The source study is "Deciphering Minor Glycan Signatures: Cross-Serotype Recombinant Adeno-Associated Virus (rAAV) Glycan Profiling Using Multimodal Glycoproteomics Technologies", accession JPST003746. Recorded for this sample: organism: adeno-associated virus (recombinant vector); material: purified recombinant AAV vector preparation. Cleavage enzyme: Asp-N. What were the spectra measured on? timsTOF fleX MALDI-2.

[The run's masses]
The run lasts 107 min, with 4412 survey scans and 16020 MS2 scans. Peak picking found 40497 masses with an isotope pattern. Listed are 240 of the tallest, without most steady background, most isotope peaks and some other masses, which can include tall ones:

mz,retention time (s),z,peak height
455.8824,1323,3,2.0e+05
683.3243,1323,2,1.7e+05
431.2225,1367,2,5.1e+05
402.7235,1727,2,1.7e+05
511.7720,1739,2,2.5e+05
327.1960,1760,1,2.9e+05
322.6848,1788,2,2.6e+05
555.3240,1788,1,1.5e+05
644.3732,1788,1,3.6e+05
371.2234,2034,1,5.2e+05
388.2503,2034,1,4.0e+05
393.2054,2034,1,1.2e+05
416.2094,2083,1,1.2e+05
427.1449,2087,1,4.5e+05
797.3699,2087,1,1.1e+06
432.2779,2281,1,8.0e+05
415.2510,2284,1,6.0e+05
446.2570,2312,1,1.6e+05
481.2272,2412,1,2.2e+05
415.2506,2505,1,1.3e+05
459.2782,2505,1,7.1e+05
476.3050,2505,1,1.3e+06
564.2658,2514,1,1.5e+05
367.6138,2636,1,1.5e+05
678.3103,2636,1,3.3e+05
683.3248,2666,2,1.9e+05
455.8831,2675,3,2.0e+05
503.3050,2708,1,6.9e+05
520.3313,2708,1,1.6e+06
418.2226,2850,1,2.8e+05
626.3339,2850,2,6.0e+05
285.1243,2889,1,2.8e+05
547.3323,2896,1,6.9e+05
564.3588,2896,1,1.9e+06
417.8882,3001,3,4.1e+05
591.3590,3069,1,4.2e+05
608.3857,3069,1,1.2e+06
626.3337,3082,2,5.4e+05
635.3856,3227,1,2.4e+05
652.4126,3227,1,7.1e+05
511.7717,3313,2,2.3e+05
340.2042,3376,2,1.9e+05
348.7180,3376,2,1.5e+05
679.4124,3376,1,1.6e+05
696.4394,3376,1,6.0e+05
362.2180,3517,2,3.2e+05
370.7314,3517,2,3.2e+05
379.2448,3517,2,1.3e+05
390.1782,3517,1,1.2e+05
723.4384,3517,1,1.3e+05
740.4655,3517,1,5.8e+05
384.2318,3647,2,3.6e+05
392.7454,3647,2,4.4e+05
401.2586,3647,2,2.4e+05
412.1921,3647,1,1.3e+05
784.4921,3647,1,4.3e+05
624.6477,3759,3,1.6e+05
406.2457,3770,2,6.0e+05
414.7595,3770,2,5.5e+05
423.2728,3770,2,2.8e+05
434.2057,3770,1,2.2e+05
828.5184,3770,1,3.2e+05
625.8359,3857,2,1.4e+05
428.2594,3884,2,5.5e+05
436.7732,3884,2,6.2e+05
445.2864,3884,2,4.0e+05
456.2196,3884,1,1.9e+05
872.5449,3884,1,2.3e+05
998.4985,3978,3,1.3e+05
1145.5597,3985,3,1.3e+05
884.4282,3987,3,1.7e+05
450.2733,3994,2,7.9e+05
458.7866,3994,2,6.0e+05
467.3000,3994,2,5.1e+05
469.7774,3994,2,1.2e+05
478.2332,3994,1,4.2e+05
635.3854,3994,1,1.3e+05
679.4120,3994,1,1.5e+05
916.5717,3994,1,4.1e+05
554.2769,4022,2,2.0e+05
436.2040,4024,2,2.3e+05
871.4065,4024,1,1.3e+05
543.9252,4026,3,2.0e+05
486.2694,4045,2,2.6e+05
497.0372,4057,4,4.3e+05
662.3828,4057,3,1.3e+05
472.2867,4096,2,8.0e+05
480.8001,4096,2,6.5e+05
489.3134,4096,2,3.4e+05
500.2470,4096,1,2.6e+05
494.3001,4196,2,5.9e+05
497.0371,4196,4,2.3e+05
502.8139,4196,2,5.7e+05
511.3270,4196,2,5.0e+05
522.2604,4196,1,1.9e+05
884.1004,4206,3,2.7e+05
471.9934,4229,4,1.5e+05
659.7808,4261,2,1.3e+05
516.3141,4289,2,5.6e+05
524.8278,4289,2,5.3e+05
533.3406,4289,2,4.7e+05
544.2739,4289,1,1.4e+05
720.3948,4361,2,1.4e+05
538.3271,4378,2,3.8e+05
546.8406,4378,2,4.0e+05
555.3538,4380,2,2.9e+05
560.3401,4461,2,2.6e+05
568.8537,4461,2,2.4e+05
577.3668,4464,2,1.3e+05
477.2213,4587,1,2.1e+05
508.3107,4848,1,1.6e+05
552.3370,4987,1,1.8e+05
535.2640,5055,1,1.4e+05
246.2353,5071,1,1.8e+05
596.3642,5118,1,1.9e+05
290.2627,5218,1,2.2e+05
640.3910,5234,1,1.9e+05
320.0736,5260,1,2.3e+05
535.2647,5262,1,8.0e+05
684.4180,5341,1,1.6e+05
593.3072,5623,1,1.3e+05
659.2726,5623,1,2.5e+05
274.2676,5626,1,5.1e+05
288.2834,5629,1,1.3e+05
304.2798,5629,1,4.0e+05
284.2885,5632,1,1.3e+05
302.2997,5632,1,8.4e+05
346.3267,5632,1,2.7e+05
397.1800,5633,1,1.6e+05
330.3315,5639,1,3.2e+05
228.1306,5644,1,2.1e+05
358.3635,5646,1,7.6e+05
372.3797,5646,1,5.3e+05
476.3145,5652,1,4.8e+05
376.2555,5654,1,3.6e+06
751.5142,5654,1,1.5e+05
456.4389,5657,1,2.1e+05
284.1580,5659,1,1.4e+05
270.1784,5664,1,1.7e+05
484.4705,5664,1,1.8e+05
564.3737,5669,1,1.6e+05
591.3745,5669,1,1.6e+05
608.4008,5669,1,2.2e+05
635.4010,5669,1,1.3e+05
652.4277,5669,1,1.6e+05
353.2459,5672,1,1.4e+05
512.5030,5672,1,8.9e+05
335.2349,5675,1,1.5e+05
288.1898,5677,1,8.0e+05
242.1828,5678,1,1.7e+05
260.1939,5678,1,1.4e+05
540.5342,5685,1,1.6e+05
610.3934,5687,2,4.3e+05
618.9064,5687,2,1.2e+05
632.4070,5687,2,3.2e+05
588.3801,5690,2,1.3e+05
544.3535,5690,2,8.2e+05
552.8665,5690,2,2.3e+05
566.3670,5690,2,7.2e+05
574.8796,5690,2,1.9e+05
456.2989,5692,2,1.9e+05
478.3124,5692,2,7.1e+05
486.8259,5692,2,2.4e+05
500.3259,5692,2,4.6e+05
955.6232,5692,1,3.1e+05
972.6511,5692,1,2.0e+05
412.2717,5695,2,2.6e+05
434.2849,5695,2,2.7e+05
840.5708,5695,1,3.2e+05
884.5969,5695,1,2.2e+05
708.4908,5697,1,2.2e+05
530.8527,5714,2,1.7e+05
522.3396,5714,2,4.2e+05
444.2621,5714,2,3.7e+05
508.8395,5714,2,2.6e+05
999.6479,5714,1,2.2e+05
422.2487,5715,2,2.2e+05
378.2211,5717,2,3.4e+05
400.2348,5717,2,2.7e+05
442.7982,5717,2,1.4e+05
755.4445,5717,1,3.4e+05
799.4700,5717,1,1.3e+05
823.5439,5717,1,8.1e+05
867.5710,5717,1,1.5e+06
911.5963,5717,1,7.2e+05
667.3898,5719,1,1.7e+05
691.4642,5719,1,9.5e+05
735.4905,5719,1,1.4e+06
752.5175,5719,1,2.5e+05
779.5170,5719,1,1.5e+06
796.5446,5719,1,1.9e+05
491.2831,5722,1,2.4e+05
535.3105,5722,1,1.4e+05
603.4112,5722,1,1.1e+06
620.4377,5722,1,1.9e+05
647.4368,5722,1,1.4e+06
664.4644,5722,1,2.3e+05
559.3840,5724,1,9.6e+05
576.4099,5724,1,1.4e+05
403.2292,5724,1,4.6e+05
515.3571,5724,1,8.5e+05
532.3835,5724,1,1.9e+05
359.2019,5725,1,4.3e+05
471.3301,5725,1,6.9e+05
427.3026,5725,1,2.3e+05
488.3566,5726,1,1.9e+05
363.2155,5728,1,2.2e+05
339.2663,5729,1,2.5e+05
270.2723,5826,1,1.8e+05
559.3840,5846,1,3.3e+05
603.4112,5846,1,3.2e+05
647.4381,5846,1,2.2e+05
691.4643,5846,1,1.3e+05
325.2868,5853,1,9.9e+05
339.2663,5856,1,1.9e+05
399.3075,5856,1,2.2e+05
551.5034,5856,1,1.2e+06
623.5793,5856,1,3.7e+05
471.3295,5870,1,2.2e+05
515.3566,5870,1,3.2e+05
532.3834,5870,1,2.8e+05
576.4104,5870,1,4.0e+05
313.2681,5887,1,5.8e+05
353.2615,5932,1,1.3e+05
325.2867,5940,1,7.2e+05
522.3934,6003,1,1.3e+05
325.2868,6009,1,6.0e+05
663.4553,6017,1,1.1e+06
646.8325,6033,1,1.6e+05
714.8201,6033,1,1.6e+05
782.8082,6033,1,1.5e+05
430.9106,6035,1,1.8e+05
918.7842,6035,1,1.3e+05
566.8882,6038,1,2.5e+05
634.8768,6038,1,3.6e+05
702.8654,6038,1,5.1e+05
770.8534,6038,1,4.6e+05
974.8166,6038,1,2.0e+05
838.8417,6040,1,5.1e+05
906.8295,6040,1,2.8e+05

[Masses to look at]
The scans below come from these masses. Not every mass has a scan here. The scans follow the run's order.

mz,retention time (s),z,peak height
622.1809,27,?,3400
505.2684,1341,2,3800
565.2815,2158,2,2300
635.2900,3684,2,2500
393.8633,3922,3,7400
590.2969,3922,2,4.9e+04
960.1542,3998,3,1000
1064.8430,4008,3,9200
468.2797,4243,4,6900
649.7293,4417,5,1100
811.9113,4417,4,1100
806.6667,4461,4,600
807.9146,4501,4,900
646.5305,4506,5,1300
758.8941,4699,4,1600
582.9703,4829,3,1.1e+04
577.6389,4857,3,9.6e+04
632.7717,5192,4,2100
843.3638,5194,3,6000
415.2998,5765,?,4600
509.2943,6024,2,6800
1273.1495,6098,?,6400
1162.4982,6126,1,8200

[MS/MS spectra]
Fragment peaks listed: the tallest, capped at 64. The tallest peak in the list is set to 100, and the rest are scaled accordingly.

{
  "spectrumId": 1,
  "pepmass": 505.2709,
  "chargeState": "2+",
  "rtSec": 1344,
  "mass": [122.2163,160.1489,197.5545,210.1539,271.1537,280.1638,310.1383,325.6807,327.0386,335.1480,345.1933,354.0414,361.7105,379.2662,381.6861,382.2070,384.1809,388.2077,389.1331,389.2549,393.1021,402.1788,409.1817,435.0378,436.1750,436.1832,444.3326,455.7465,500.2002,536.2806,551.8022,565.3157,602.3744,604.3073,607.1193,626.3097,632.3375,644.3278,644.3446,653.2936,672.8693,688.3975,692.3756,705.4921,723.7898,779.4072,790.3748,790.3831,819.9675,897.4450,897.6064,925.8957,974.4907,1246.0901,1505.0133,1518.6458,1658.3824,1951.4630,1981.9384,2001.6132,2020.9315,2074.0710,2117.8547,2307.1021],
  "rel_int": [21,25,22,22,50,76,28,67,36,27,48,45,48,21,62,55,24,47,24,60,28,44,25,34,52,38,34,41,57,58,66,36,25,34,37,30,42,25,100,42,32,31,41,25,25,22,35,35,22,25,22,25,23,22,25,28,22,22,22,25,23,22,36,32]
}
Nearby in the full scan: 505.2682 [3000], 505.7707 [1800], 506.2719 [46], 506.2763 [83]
Sequence: none found

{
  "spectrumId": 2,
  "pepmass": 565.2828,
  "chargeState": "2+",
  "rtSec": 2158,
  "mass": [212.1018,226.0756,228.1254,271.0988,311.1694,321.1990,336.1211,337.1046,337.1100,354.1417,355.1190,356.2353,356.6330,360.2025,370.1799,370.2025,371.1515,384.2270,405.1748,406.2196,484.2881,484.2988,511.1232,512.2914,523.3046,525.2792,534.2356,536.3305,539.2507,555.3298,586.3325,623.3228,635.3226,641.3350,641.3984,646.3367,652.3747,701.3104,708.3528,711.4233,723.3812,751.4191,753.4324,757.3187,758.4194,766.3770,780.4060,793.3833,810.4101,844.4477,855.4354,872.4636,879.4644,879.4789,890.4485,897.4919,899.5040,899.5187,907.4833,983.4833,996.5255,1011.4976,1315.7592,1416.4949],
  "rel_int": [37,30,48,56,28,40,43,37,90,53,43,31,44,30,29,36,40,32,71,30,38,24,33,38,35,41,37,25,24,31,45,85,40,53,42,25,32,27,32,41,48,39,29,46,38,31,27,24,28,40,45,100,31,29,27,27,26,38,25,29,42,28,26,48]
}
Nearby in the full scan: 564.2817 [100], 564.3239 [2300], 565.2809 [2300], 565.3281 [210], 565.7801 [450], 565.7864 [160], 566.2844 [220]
Sequence: EQNLRQGVDA
Estimated probability: 85%
Annotation: 872.4636 [y8]; 623.3228 [b5-H2O]; 641.3350 [b5]; 354.1417 [b3-H2O]; 855.4354 [y8-NH3]; 355.1190 [b3-NH3]; 758.4194 [y7]; 983.4833 [y9-NH3]; 907.4833 [b8-H2O]

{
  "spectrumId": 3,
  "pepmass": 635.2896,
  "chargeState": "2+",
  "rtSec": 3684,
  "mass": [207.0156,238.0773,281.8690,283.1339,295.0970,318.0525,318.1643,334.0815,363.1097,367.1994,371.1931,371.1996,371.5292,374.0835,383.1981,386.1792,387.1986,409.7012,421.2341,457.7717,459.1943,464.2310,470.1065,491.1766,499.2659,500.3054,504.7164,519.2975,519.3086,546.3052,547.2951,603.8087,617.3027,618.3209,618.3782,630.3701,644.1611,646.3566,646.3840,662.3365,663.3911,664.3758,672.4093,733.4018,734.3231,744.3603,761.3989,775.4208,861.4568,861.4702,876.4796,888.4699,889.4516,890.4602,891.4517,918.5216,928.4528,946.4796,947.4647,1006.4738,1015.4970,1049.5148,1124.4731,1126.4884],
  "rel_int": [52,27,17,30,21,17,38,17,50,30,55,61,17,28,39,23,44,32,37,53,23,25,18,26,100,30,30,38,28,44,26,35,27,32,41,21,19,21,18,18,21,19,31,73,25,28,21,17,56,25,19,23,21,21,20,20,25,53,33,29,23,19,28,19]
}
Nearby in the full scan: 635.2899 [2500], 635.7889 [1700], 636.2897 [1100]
Sequence: DVRQYVQGC[+45.9877]GV
Estimated probability: 90%
Annotation: 499.2659 [b4]; 733.4018 [a6]; 371.1996 [b3]; 861.4568 [a7]; 946.4796 [b8]; 744.3603 [b6-NH3]; 928.4528 [b8-H2O]; 761.3989 [b6]; 889.4516 [b7]; 890.4602 [b7 13C]; 662.3365 [b5]

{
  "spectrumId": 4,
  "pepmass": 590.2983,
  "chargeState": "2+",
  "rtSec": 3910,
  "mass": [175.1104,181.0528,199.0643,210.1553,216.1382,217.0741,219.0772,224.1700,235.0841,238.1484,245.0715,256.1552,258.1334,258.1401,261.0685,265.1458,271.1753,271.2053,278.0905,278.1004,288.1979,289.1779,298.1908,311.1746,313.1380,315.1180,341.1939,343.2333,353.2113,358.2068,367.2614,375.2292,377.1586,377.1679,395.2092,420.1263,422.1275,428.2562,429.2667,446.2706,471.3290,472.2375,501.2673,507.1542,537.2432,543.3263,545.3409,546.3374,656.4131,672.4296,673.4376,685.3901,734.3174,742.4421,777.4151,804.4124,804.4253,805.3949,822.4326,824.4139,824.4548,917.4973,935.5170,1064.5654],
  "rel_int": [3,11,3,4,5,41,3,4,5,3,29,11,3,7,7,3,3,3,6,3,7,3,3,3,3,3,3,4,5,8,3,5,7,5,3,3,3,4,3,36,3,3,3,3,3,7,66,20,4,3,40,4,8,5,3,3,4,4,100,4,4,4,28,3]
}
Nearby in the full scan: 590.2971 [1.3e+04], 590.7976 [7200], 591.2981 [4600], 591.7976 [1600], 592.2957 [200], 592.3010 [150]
Sequence: DELC[+45.9877]KVASLR
Estimated probability: 90%
Annotation: 822.4326 [y7]; 545.3409 [y5]; 673.4376 [y6]; 446.2706 [y4]; 935.5170 [y8]; 358.2068 [y3-NH3]; 734.3174 [b6]; 288.1979 [y2]; 377.1679 [int C[+45.9877]KV]; 375.2292 [y3]; 804.4253 [y7-H2O]; 805.3949 [y7-NH3]; 428.2562 [y4-H2O]; 656.4131 [y6-NH3]; 917.4973 [y8-H2O]; 1064.5654 [y9]; 271.1753 [y2-NH3]; 278.1004 [int C[+45.9877]K]; 507.1542 [b4]

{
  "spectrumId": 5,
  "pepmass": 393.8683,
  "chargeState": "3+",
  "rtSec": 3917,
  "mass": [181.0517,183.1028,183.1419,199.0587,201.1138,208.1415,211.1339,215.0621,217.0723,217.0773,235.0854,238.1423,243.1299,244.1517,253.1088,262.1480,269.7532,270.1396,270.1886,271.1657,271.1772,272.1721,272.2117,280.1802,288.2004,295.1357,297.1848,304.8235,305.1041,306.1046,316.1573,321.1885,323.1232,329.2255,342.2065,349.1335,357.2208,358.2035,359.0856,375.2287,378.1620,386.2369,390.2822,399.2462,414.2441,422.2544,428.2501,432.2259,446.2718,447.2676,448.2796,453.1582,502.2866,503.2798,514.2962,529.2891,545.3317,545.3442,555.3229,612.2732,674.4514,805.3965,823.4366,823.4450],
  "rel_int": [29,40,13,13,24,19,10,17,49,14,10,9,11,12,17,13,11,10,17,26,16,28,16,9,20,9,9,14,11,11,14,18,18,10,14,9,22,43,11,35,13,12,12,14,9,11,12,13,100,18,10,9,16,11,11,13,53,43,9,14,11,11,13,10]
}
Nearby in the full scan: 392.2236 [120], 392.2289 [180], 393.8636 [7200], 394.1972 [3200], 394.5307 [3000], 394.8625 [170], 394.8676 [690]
The same neutral mass as scan 4, at another charge and at about the same time. The peaks in common include scan 4's y2, y3, y4 and y5.
Sequence: DELC[+45.9877]KVASLR
Estimated probability: 80%
Annotation: 446.2718 [y4]; 358.2035 [y3-NH3]; 545.3442 [y5]; 375.2287 [y3]; 357.2208 [y3-H2O]; 288.2004 [y2]; 271.1772 [y2-NH3]; 386.2369 [int KVAS]; 805.3965 [y7-NH3]

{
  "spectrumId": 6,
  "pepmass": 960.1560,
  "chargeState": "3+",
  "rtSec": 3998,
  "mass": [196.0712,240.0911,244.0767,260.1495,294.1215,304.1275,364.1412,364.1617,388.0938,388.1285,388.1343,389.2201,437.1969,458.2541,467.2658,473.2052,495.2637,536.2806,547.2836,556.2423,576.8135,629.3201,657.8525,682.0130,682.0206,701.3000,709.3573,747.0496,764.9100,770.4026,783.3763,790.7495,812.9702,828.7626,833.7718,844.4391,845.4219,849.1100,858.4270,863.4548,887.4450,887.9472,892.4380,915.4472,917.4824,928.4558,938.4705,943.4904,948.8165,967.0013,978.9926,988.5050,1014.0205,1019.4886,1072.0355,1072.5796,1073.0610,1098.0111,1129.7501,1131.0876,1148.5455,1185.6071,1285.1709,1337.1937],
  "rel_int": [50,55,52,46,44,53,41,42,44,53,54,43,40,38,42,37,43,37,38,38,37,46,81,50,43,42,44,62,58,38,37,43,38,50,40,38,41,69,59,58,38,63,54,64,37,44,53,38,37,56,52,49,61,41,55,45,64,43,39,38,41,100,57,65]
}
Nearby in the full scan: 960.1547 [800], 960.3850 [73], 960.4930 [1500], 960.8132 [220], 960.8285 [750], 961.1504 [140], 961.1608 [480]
Sequence: EEEIKATNPVATERFGTVAVNLQSSST
Estimated probability: 40%
Annotation: 1185.6071 [b22++]; 915.4472 [b8]; 1014.0205 [b19-NH3++]; 858.4270 [b15++]; 1072.0355 [b20++]; 388.1343 [b3]; 988.5050 [y10-NH3]; 629.3201 [b5]; 928.4558 [b17-H2O++]; 887.4450 [a8]; 547.2836 [b10-H2O++]; 783.3763 [b7-H2O]

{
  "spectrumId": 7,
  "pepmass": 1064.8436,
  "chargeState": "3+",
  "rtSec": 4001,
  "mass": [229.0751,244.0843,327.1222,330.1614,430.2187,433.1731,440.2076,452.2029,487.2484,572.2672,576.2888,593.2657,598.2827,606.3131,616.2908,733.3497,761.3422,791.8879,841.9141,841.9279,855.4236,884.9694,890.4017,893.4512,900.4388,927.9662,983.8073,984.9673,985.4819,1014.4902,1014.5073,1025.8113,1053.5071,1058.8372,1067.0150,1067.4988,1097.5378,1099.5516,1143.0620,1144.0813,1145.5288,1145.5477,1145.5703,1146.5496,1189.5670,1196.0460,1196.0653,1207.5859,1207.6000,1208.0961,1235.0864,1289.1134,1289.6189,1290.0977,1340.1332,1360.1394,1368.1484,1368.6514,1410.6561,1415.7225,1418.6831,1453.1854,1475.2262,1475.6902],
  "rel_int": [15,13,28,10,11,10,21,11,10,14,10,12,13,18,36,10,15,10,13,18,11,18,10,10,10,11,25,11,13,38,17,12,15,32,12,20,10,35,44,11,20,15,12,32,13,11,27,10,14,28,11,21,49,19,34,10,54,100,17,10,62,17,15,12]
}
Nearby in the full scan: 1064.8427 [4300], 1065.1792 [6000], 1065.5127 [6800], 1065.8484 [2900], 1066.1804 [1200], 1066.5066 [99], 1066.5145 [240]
Sequence: DGALTGTYESAVGNAESRYVLTGRYDSAPAT
Estimated probability: 90%
Annotation: 1368.6514 [y26++ 13C]; 1418.6831 [y27++]; 1368.1484 [y26++]; 1289.6189 [y24++ 13C]; 1143.0620 [y22++]; 1014.4902 [y19++]; 616.2908 [b7]; 1099.5516 [y21++]; 1058.8372 [prec-H2O+++]; 1208.0961 [y23++ 13C]; 983.8073 [y28+++]; 440.2076 [b5-H2O]; 1289.1134 [y24++]; 1453.1854 [b28++]; 1475.2262 [y28++]; 761.3422 [b8-H2O]; 598.2827 [b7-H2O]; 1235.0864 [b24++]; 1207.5859 [y23++]; 893.4512 [y16++]; 576.2888 [y11++]; 890.4017 [b18++]

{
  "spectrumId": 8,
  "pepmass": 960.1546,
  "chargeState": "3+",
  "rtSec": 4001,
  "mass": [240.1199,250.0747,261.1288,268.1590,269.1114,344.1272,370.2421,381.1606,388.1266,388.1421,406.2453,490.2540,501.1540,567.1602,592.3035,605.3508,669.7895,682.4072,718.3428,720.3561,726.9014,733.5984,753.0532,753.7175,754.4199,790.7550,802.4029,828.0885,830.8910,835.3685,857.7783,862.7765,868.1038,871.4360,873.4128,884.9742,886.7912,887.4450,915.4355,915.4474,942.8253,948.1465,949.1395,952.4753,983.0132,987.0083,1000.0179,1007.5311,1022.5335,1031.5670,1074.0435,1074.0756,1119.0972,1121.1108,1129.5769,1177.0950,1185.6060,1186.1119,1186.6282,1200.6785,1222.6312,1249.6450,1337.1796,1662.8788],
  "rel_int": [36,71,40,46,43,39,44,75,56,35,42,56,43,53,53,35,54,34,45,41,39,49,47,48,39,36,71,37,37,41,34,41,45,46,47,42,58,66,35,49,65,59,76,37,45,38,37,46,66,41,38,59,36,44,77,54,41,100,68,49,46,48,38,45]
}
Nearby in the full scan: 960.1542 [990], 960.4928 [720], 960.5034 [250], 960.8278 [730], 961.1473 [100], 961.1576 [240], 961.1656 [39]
Sequence: EEEIKATNPVATERFGTVAVNLQSSST
Estimated probability: 60%
Annotation: 1186.1119 [b22++ 13C]; 381.1606 [y4]; 1022.5335 [b19++]; 1177.0950 [b22-NH3++]; 915.4474 [b8]; 1249.6450 [b23++]; 718.3428 [y7-H2O]; 1185.6060 [b22++]; 987.0083 [b18++]; 388.1421 [b3]

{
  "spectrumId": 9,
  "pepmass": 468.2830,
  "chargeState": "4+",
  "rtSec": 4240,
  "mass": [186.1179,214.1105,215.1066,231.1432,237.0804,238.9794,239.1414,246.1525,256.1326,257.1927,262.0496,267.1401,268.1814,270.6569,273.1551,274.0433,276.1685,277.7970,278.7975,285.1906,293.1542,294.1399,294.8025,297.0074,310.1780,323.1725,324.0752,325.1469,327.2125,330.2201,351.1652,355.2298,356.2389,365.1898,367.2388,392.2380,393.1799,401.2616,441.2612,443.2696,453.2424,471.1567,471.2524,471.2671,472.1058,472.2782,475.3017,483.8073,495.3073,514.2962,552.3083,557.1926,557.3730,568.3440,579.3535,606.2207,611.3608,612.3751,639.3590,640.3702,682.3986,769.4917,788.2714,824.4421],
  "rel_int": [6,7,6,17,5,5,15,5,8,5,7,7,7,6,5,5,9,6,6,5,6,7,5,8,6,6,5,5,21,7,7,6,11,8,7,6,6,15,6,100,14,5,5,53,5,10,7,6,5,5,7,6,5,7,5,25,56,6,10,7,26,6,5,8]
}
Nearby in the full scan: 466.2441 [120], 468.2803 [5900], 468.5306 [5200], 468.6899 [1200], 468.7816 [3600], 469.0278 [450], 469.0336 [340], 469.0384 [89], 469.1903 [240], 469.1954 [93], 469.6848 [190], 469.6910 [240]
Sequence: not identified

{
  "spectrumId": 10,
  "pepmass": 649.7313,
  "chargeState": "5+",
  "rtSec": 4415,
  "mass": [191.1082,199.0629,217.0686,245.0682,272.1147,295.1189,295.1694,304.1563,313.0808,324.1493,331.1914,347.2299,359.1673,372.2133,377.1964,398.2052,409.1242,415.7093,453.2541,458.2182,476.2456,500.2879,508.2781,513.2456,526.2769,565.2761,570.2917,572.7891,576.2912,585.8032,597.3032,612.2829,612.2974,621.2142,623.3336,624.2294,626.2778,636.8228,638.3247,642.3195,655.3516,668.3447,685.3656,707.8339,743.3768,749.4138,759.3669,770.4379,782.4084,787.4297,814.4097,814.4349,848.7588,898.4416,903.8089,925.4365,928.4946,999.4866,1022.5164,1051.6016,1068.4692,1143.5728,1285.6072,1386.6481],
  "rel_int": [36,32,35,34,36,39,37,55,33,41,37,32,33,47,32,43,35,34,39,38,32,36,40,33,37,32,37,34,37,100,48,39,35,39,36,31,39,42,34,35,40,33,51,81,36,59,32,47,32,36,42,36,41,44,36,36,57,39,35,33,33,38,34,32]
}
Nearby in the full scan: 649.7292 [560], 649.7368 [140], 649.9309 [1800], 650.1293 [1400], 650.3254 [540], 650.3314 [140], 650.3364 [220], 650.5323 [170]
Sequence: DEINKRTNAENEFVTIKKDVDGAYM(ox)TKV
Estimated probability: 60%
Annotation: 707.8339 [b12++]; 999.4866 [y9]; 1285.6072 [b11]; 668.3447 [b17+++]; 347.2299 [y3]; 782.4084 [b20+++]

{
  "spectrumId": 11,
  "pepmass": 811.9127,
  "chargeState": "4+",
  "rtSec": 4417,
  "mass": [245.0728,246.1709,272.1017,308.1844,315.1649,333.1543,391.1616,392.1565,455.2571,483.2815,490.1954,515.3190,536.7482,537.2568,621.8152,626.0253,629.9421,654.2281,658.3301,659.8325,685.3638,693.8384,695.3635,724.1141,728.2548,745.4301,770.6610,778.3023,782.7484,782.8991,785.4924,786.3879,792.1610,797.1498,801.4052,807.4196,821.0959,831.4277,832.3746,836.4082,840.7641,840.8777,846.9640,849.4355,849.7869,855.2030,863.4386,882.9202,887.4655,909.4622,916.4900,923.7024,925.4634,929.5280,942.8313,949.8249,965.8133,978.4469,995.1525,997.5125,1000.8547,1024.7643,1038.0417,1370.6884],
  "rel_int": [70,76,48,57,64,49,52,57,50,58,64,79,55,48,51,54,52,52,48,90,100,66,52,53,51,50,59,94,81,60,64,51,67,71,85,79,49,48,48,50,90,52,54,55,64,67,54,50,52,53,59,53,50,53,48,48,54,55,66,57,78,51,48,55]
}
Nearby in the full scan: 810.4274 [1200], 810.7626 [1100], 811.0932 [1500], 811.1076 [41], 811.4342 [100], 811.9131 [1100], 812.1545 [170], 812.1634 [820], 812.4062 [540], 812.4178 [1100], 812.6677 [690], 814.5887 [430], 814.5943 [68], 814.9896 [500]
Sequence: DEINKRTNAENEFVTIKKDVDGAYM(ox)TKV
Estimated probability: 60%
Annotation: 807.4196 [prec-H2O++++]; 1000.8547 [y26+++]; 245.0728 [b2]; 1370.6884 [y12]; 863.4386 [b23+++]; 621.8152 [y11++]

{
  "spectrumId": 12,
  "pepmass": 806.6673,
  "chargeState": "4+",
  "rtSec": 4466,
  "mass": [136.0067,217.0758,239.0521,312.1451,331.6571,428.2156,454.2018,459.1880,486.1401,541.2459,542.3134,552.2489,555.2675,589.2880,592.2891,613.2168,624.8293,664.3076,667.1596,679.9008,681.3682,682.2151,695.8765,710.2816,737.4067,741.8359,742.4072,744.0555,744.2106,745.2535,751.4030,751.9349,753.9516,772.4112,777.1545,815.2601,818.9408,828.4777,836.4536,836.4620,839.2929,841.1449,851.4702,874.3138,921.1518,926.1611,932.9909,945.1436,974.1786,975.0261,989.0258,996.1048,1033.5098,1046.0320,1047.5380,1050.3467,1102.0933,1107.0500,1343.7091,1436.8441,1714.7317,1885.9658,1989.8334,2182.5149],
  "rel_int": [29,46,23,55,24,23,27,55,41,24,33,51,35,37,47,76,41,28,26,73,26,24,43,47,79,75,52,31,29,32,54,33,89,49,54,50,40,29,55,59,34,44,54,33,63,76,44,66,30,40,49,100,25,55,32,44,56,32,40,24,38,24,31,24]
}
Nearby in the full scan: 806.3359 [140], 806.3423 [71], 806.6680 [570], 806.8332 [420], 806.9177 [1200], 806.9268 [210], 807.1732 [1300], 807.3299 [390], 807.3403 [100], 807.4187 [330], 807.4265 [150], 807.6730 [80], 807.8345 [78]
Sequence: DRVITTSTRTWALPTYNNHLYKQISSAS
Estimated probability: 60%
Annotation: 1046.0320 [b18++]; 751.4030 [b13++]; 742.4072 [b13-H2O++]; 989.0258 [b17++]; 592.2891 [y6]

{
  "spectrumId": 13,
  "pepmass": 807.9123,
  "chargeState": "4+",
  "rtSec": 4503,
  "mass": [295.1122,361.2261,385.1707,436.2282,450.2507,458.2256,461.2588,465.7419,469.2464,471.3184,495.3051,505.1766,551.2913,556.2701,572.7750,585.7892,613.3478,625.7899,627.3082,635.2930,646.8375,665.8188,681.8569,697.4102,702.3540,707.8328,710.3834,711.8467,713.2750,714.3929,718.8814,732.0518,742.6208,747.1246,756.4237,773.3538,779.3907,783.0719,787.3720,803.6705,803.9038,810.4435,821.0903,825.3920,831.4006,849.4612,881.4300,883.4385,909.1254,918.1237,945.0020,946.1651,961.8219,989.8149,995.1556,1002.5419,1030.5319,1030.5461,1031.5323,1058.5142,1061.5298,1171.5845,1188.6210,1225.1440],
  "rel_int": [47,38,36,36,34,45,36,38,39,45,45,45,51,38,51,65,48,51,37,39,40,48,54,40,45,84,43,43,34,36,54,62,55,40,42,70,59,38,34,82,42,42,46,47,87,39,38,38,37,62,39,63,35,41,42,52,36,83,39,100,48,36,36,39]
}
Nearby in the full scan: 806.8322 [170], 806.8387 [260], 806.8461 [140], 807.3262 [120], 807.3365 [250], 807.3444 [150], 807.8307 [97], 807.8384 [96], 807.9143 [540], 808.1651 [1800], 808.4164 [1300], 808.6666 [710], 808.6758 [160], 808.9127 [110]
Sequence: DEINKRTNAENEFVTIKKDVDGAYMTKV
Estimated probability: 60%
Annotation: 707.8328 [b12++]; 995.1556 [b26+++]; 881.4300 [b15++]; 1171.5845 [b10]

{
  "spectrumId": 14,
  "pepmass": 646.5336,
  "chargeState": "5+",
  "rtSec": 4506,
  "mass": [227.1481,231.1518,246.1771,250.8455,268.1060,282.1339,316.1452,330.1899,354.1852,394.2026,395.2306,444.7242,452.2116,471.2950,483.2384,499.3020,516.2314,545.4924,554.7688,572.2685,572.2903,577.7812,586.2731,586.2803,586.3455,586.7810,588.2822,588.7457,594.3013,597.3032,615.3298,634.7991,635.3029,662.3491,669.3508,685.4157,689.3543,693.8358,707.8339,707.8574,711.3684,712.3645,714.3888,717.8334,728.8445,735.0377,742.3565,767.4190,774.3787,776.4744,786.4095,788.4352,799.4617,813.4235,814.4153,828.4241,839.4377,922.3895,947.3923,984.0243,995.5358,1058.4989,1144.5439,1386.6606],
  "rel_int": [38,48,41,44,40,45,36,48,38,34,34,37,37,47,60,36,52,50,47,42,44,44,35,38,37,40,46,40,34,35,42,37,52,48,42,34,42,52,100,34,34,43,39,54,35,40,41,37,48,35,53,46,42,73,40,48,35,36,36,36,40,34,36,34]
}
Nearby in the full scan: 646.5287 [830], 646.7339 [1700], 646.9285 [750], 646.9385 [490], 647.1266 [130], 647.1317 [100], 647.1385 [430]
Sequence: DEINKRTNAENEFVTIKKDVDGAYMTKV
Estimated probability: 60%
Annotation: 707.8339 [b12++]; 483.2384 [y9-H2O++]; 635.3029 [b11-NH3++ 13C]; 577.7812 [b10-NH3++]; 712.3645 [y6]; 669.3508 [y12-NH3++]; 246.1771 [y2]; 995.5358 [y26+++]; 586.7810 [b10++ 13C]; 586.2803 [b10++]; 634.7991 [b11-NH3++]; 839.4377 [b7-H2O]

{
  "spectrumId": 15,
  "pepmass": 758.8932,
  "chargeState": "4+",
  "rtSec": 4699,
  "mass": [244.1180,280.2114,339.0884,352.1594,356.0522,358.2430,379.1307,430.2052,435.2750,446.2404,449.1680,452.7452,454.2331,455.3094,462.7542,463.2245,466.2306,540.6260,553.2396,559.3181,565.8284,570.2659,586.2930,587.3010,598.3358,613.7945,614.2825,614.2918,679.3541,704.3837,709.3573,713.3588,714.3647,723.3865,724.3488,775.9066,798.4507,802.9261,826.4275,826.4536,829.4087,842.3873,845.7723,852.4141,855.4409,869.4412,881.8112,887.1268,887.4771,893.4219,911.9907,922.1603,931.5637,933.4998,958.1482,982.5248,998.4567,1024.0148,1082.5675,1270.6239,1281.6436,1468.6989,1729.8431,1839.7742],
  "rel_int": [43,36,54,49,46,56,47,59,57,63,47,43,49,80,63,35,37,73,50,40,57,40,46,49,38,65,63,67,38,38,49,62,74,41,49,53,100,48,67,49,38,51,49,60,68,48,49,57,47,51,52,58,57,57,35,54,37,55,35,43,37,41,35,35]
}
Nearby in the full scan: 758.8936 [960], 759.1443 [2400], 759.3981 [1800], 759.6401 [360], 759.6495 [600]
Sequence: DDGRGLVLPGYKYLGPFNGLDKGEPVNAA
Estimated probability: 90%
Annotation: 798.4507 [a8]; 614.2918 [b6]; 713.3588 [b7]; 887.1268 [b25+++]; 454.2331 [y5-NH3]; 826.4536 [b8]; 709.3573 [b13-NH3++]; 802.9261 [b15++]; 586.2930 [a6]; 1468.6989 [y15-NH3]; 1281.6436 [b24++]; 958.1482 [b27+++]

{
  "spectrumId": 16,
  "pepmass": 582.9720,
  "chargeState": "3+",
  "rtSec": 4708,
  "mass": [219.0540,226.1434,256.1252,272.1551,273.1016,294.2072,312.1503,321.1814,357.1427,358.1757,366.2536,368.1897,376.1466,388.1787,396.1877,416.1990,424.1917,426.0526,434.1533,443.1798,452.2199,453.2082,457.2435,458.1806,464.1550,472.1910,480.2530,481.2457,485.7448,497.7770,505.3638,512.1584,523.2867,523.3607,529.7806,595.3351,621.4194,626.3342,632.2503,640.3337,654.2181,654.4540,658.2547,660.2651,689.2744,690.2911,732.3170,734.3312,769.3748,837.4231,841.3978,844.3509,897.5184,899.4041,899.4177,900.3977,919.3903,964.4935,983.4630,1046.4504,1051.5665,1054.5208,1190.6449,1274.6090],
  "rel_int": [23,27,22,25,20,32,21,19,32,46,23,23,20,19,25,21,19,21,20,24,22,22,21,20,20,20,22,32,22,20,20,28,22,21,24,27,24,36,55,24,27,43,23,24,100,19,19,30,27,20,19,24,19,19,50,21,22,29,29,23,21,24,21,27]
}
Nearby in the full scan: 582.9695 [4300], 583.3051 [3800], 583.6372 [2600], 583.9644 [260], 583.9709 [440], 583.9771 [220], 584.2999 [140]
Sequence: none found

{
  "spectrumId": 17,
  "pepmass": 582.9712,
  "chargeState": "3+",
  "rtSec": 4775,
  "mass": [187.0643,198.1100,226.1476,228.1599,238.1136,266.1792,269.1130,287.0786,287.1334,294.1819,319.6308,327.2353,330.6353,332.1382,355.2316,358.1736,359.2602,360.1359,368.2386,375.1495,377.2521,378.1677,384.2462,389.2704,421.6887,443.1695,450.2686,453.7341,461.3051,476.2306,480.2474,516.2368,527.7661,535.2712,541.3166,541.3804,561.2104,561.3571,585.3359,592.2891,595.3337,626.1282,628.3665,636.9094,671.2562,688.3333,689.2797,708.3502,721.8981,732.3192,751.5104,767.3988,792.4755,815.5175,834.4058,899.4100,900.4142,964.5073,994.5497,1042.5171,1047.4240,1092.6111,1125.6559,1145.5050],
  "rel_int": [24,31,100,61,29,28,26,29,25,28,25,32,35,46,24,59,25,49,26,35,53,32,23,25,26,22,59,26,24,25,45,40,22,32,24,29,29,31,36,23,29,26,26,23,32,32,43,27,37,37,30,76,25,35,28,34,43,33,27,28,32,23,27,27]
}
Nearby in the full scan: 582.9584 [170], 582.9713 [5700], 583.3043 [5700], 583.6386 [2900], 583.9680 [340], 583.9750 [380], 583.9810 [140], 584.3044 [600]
Sequence: GSVGAGEPKC[+45.9877]PLM[+15.9949]VKVL
Estimated probability: 85%
Annotation: 815.5175 [y7]; 964.5073 [y8]; 751.5104 [y7-CH4SO]; 595.3337 [y10++]; 1125.6559 [y10-CH4SO]; 359.2602 [y3]; 1092.6111 [y9]

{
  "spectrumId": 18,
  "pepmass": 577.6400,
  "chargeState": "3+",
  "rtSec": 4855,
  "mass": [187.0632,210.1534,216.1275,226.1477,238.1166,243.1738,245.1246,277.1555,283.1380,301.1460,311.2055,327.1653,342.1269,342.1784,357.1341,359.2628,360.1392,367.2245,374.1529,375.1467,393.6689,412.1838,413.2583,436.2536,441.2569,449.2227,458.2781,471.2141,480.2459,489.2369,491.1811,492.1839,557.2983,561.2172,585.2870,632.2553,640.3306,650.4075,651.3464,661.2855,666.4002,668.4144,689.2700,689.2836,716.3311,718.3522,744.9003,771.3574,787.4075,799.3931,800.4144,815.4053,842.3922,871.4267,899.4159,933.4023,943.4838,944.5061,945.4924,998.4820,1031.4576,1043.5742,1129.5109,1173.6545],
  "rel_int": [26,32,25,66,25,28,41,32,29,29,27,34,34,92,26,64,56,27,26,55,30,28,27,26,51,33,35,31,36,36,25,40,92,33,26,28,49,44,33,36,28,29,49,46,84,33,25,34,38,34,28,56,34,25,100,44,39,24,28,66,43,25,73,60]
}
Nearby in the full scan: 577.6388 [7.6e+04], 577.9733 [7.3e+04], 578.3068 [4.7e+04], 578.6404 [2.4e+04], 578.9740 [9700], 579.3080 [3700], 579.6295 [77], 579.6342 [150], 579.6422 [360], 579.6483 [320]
Sequence: GSVGAGEPKC[+45.9877]PLMVKVL
Estimated probability: 50%
Annotation: 359.2628 [y3]; 1173.6545 [y10]; 301.1460 [b4]; 283.1380 [b4-H2O]; 800.4144 [b16++]

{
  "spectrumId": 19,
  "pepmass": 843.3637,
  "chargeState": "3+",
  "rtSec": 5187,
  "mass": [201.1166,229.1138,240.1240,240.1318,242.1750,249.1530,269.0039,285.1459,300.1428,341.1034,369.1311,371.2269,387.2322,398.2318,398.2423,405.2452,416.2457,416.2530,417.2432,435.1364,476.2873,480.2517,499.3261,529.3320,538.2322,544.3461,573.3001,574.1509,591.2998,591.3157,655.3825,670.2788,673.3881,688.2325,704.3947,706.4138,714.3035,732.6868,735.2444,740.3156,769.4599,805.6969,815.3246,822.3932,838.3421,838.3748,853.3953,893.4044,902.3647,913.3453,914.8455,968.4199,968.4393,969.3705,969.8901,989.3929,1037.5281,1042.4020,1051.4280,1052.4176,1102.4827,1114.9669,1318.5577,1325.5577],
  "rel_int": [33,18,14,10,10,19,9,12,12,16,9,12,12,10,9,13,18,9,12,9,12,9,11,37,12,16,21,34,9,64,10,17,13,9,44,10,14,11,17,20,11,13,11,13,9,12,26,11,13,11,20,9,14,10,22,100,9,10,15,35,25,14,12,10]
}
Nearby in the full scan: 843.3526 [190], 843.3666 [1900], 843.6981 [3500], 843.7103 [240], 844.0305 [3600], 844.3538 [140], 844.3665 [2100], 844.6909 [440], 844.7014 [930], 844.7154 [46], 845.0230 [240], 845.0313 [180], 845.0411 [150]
Sequence: DLAKYIC[+45.9877]DNQDTISSKLKEC[+45.9877]C[+45.9877]
Estimated probability: 90%
Annotation: 989.3929 [y8]; 591.3157 [b5]; 704.3947 [b6]; 574.1509 [y4]; 853.3953 [b7]; 1102.4827 [y9]; 573.3001 [b5-H2O]; 229.1138 [b2]; 1114.9669 [y18++]; 902.3647 [y7]; 371.2269 [int LKE]; 476.2873 [int LAKY]; 1318.5577 [y11]; 499.3261 [int KLKE]; 815.3246 [y6]; 969.3705 [y16++]; 1042.4020 [y17-NH3++]; 1325.5577 [b11]; 968.4199 [b8]; 416.2530 [int ISSK]; 838.3421 [y14++]

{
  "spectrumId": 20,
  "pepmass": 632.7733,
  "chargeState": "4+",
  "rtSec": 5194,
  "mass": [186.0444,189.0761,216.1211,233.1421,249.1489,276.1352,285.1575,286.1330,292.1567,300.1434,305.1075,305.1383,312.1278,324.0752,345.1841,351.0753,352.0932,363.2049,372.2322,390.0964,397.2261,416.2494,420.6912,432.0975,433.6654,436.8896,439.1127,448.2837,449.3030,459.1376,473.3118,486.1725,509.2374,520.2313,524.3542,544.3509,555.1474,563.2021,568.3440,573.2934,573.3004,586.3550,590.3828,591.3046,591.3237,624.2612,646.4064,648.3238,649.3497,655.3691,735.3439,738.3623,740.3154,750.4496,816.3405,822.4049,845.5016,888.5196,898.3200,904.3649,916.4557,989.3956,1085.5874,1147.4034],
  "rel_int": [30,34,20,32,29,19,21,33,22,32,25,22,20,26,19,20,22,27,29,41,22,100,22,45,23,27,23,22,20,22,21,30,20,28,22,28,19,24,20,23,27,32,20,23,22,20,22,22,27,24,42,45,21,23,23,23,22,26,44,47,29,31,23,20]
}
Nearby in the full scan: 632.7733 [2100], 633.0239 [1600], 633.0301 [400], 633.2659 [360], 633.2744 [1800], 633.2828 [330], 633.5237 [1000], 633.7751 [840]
Sequence: DLAKYIC[+45.9877]DNQDTISSKLKEC[+45.9877]C[+45.9877]
Estimated probability: 60%
Annotation: 989.3956 [y8]; 573.3004 [b5-H2O]; 591.3046 [b5]

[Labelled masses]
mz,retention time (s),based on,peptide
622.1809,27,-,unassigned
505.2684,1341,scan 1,unassigned
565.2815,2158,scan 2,EQNLRQGVDA
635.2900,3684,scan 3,DVRQYVQGC[+45.9877]GV
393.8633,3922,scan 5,DELC[+45.9877]KVASLR (uncertain)
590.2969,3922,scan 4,DELC[+45.9877]KVASLR
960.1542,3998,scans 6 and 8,EEEIKATNPVATERFGTVAVNLQSSST (uncertain)
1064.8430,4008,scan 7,DGALTGTYESAVGNAESRYVLTGRYDSAPAT
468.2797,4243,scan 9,unassigned
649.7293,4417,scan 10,DEINKRTNAENEFVTIKKDVDGAYM(ox)TKV (uncertain)
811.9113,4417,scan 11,DEINKRTNAENEFVTIKKDVDGAYM(ox)TKV (uncertain)
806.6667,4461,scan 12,DRVITTSTRTWALPTYNNHLYKQISSAS (uncertain)
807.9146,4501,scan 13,DEINKRTNAENEFVTIKKDVDGAYMTKV (uncertain)
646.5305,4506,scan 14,DEINKRTNAENEFVTIKKDVDGAYMTKV (uncertain)
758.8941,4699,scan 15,DDGRGLVLPGYKYLGPFNGLDKGEPVNAA
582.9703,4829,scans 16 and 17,GSVGAGEPKC[+45.9877]PLM[+15.9949]VKVL
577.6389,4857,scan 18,GSVGAGEPKC[+45.9877]PLMVKVL (uncertain)
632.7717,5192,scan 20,DLAKYIC[+45.9877]DNQDTISSKLKEC[+45.9877]C[+45.9877] (uncertain)
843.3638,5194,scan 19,DLAKYIC[+45.9877]DNQDTISSKLKEC[+45.9877]C[+45.9877]
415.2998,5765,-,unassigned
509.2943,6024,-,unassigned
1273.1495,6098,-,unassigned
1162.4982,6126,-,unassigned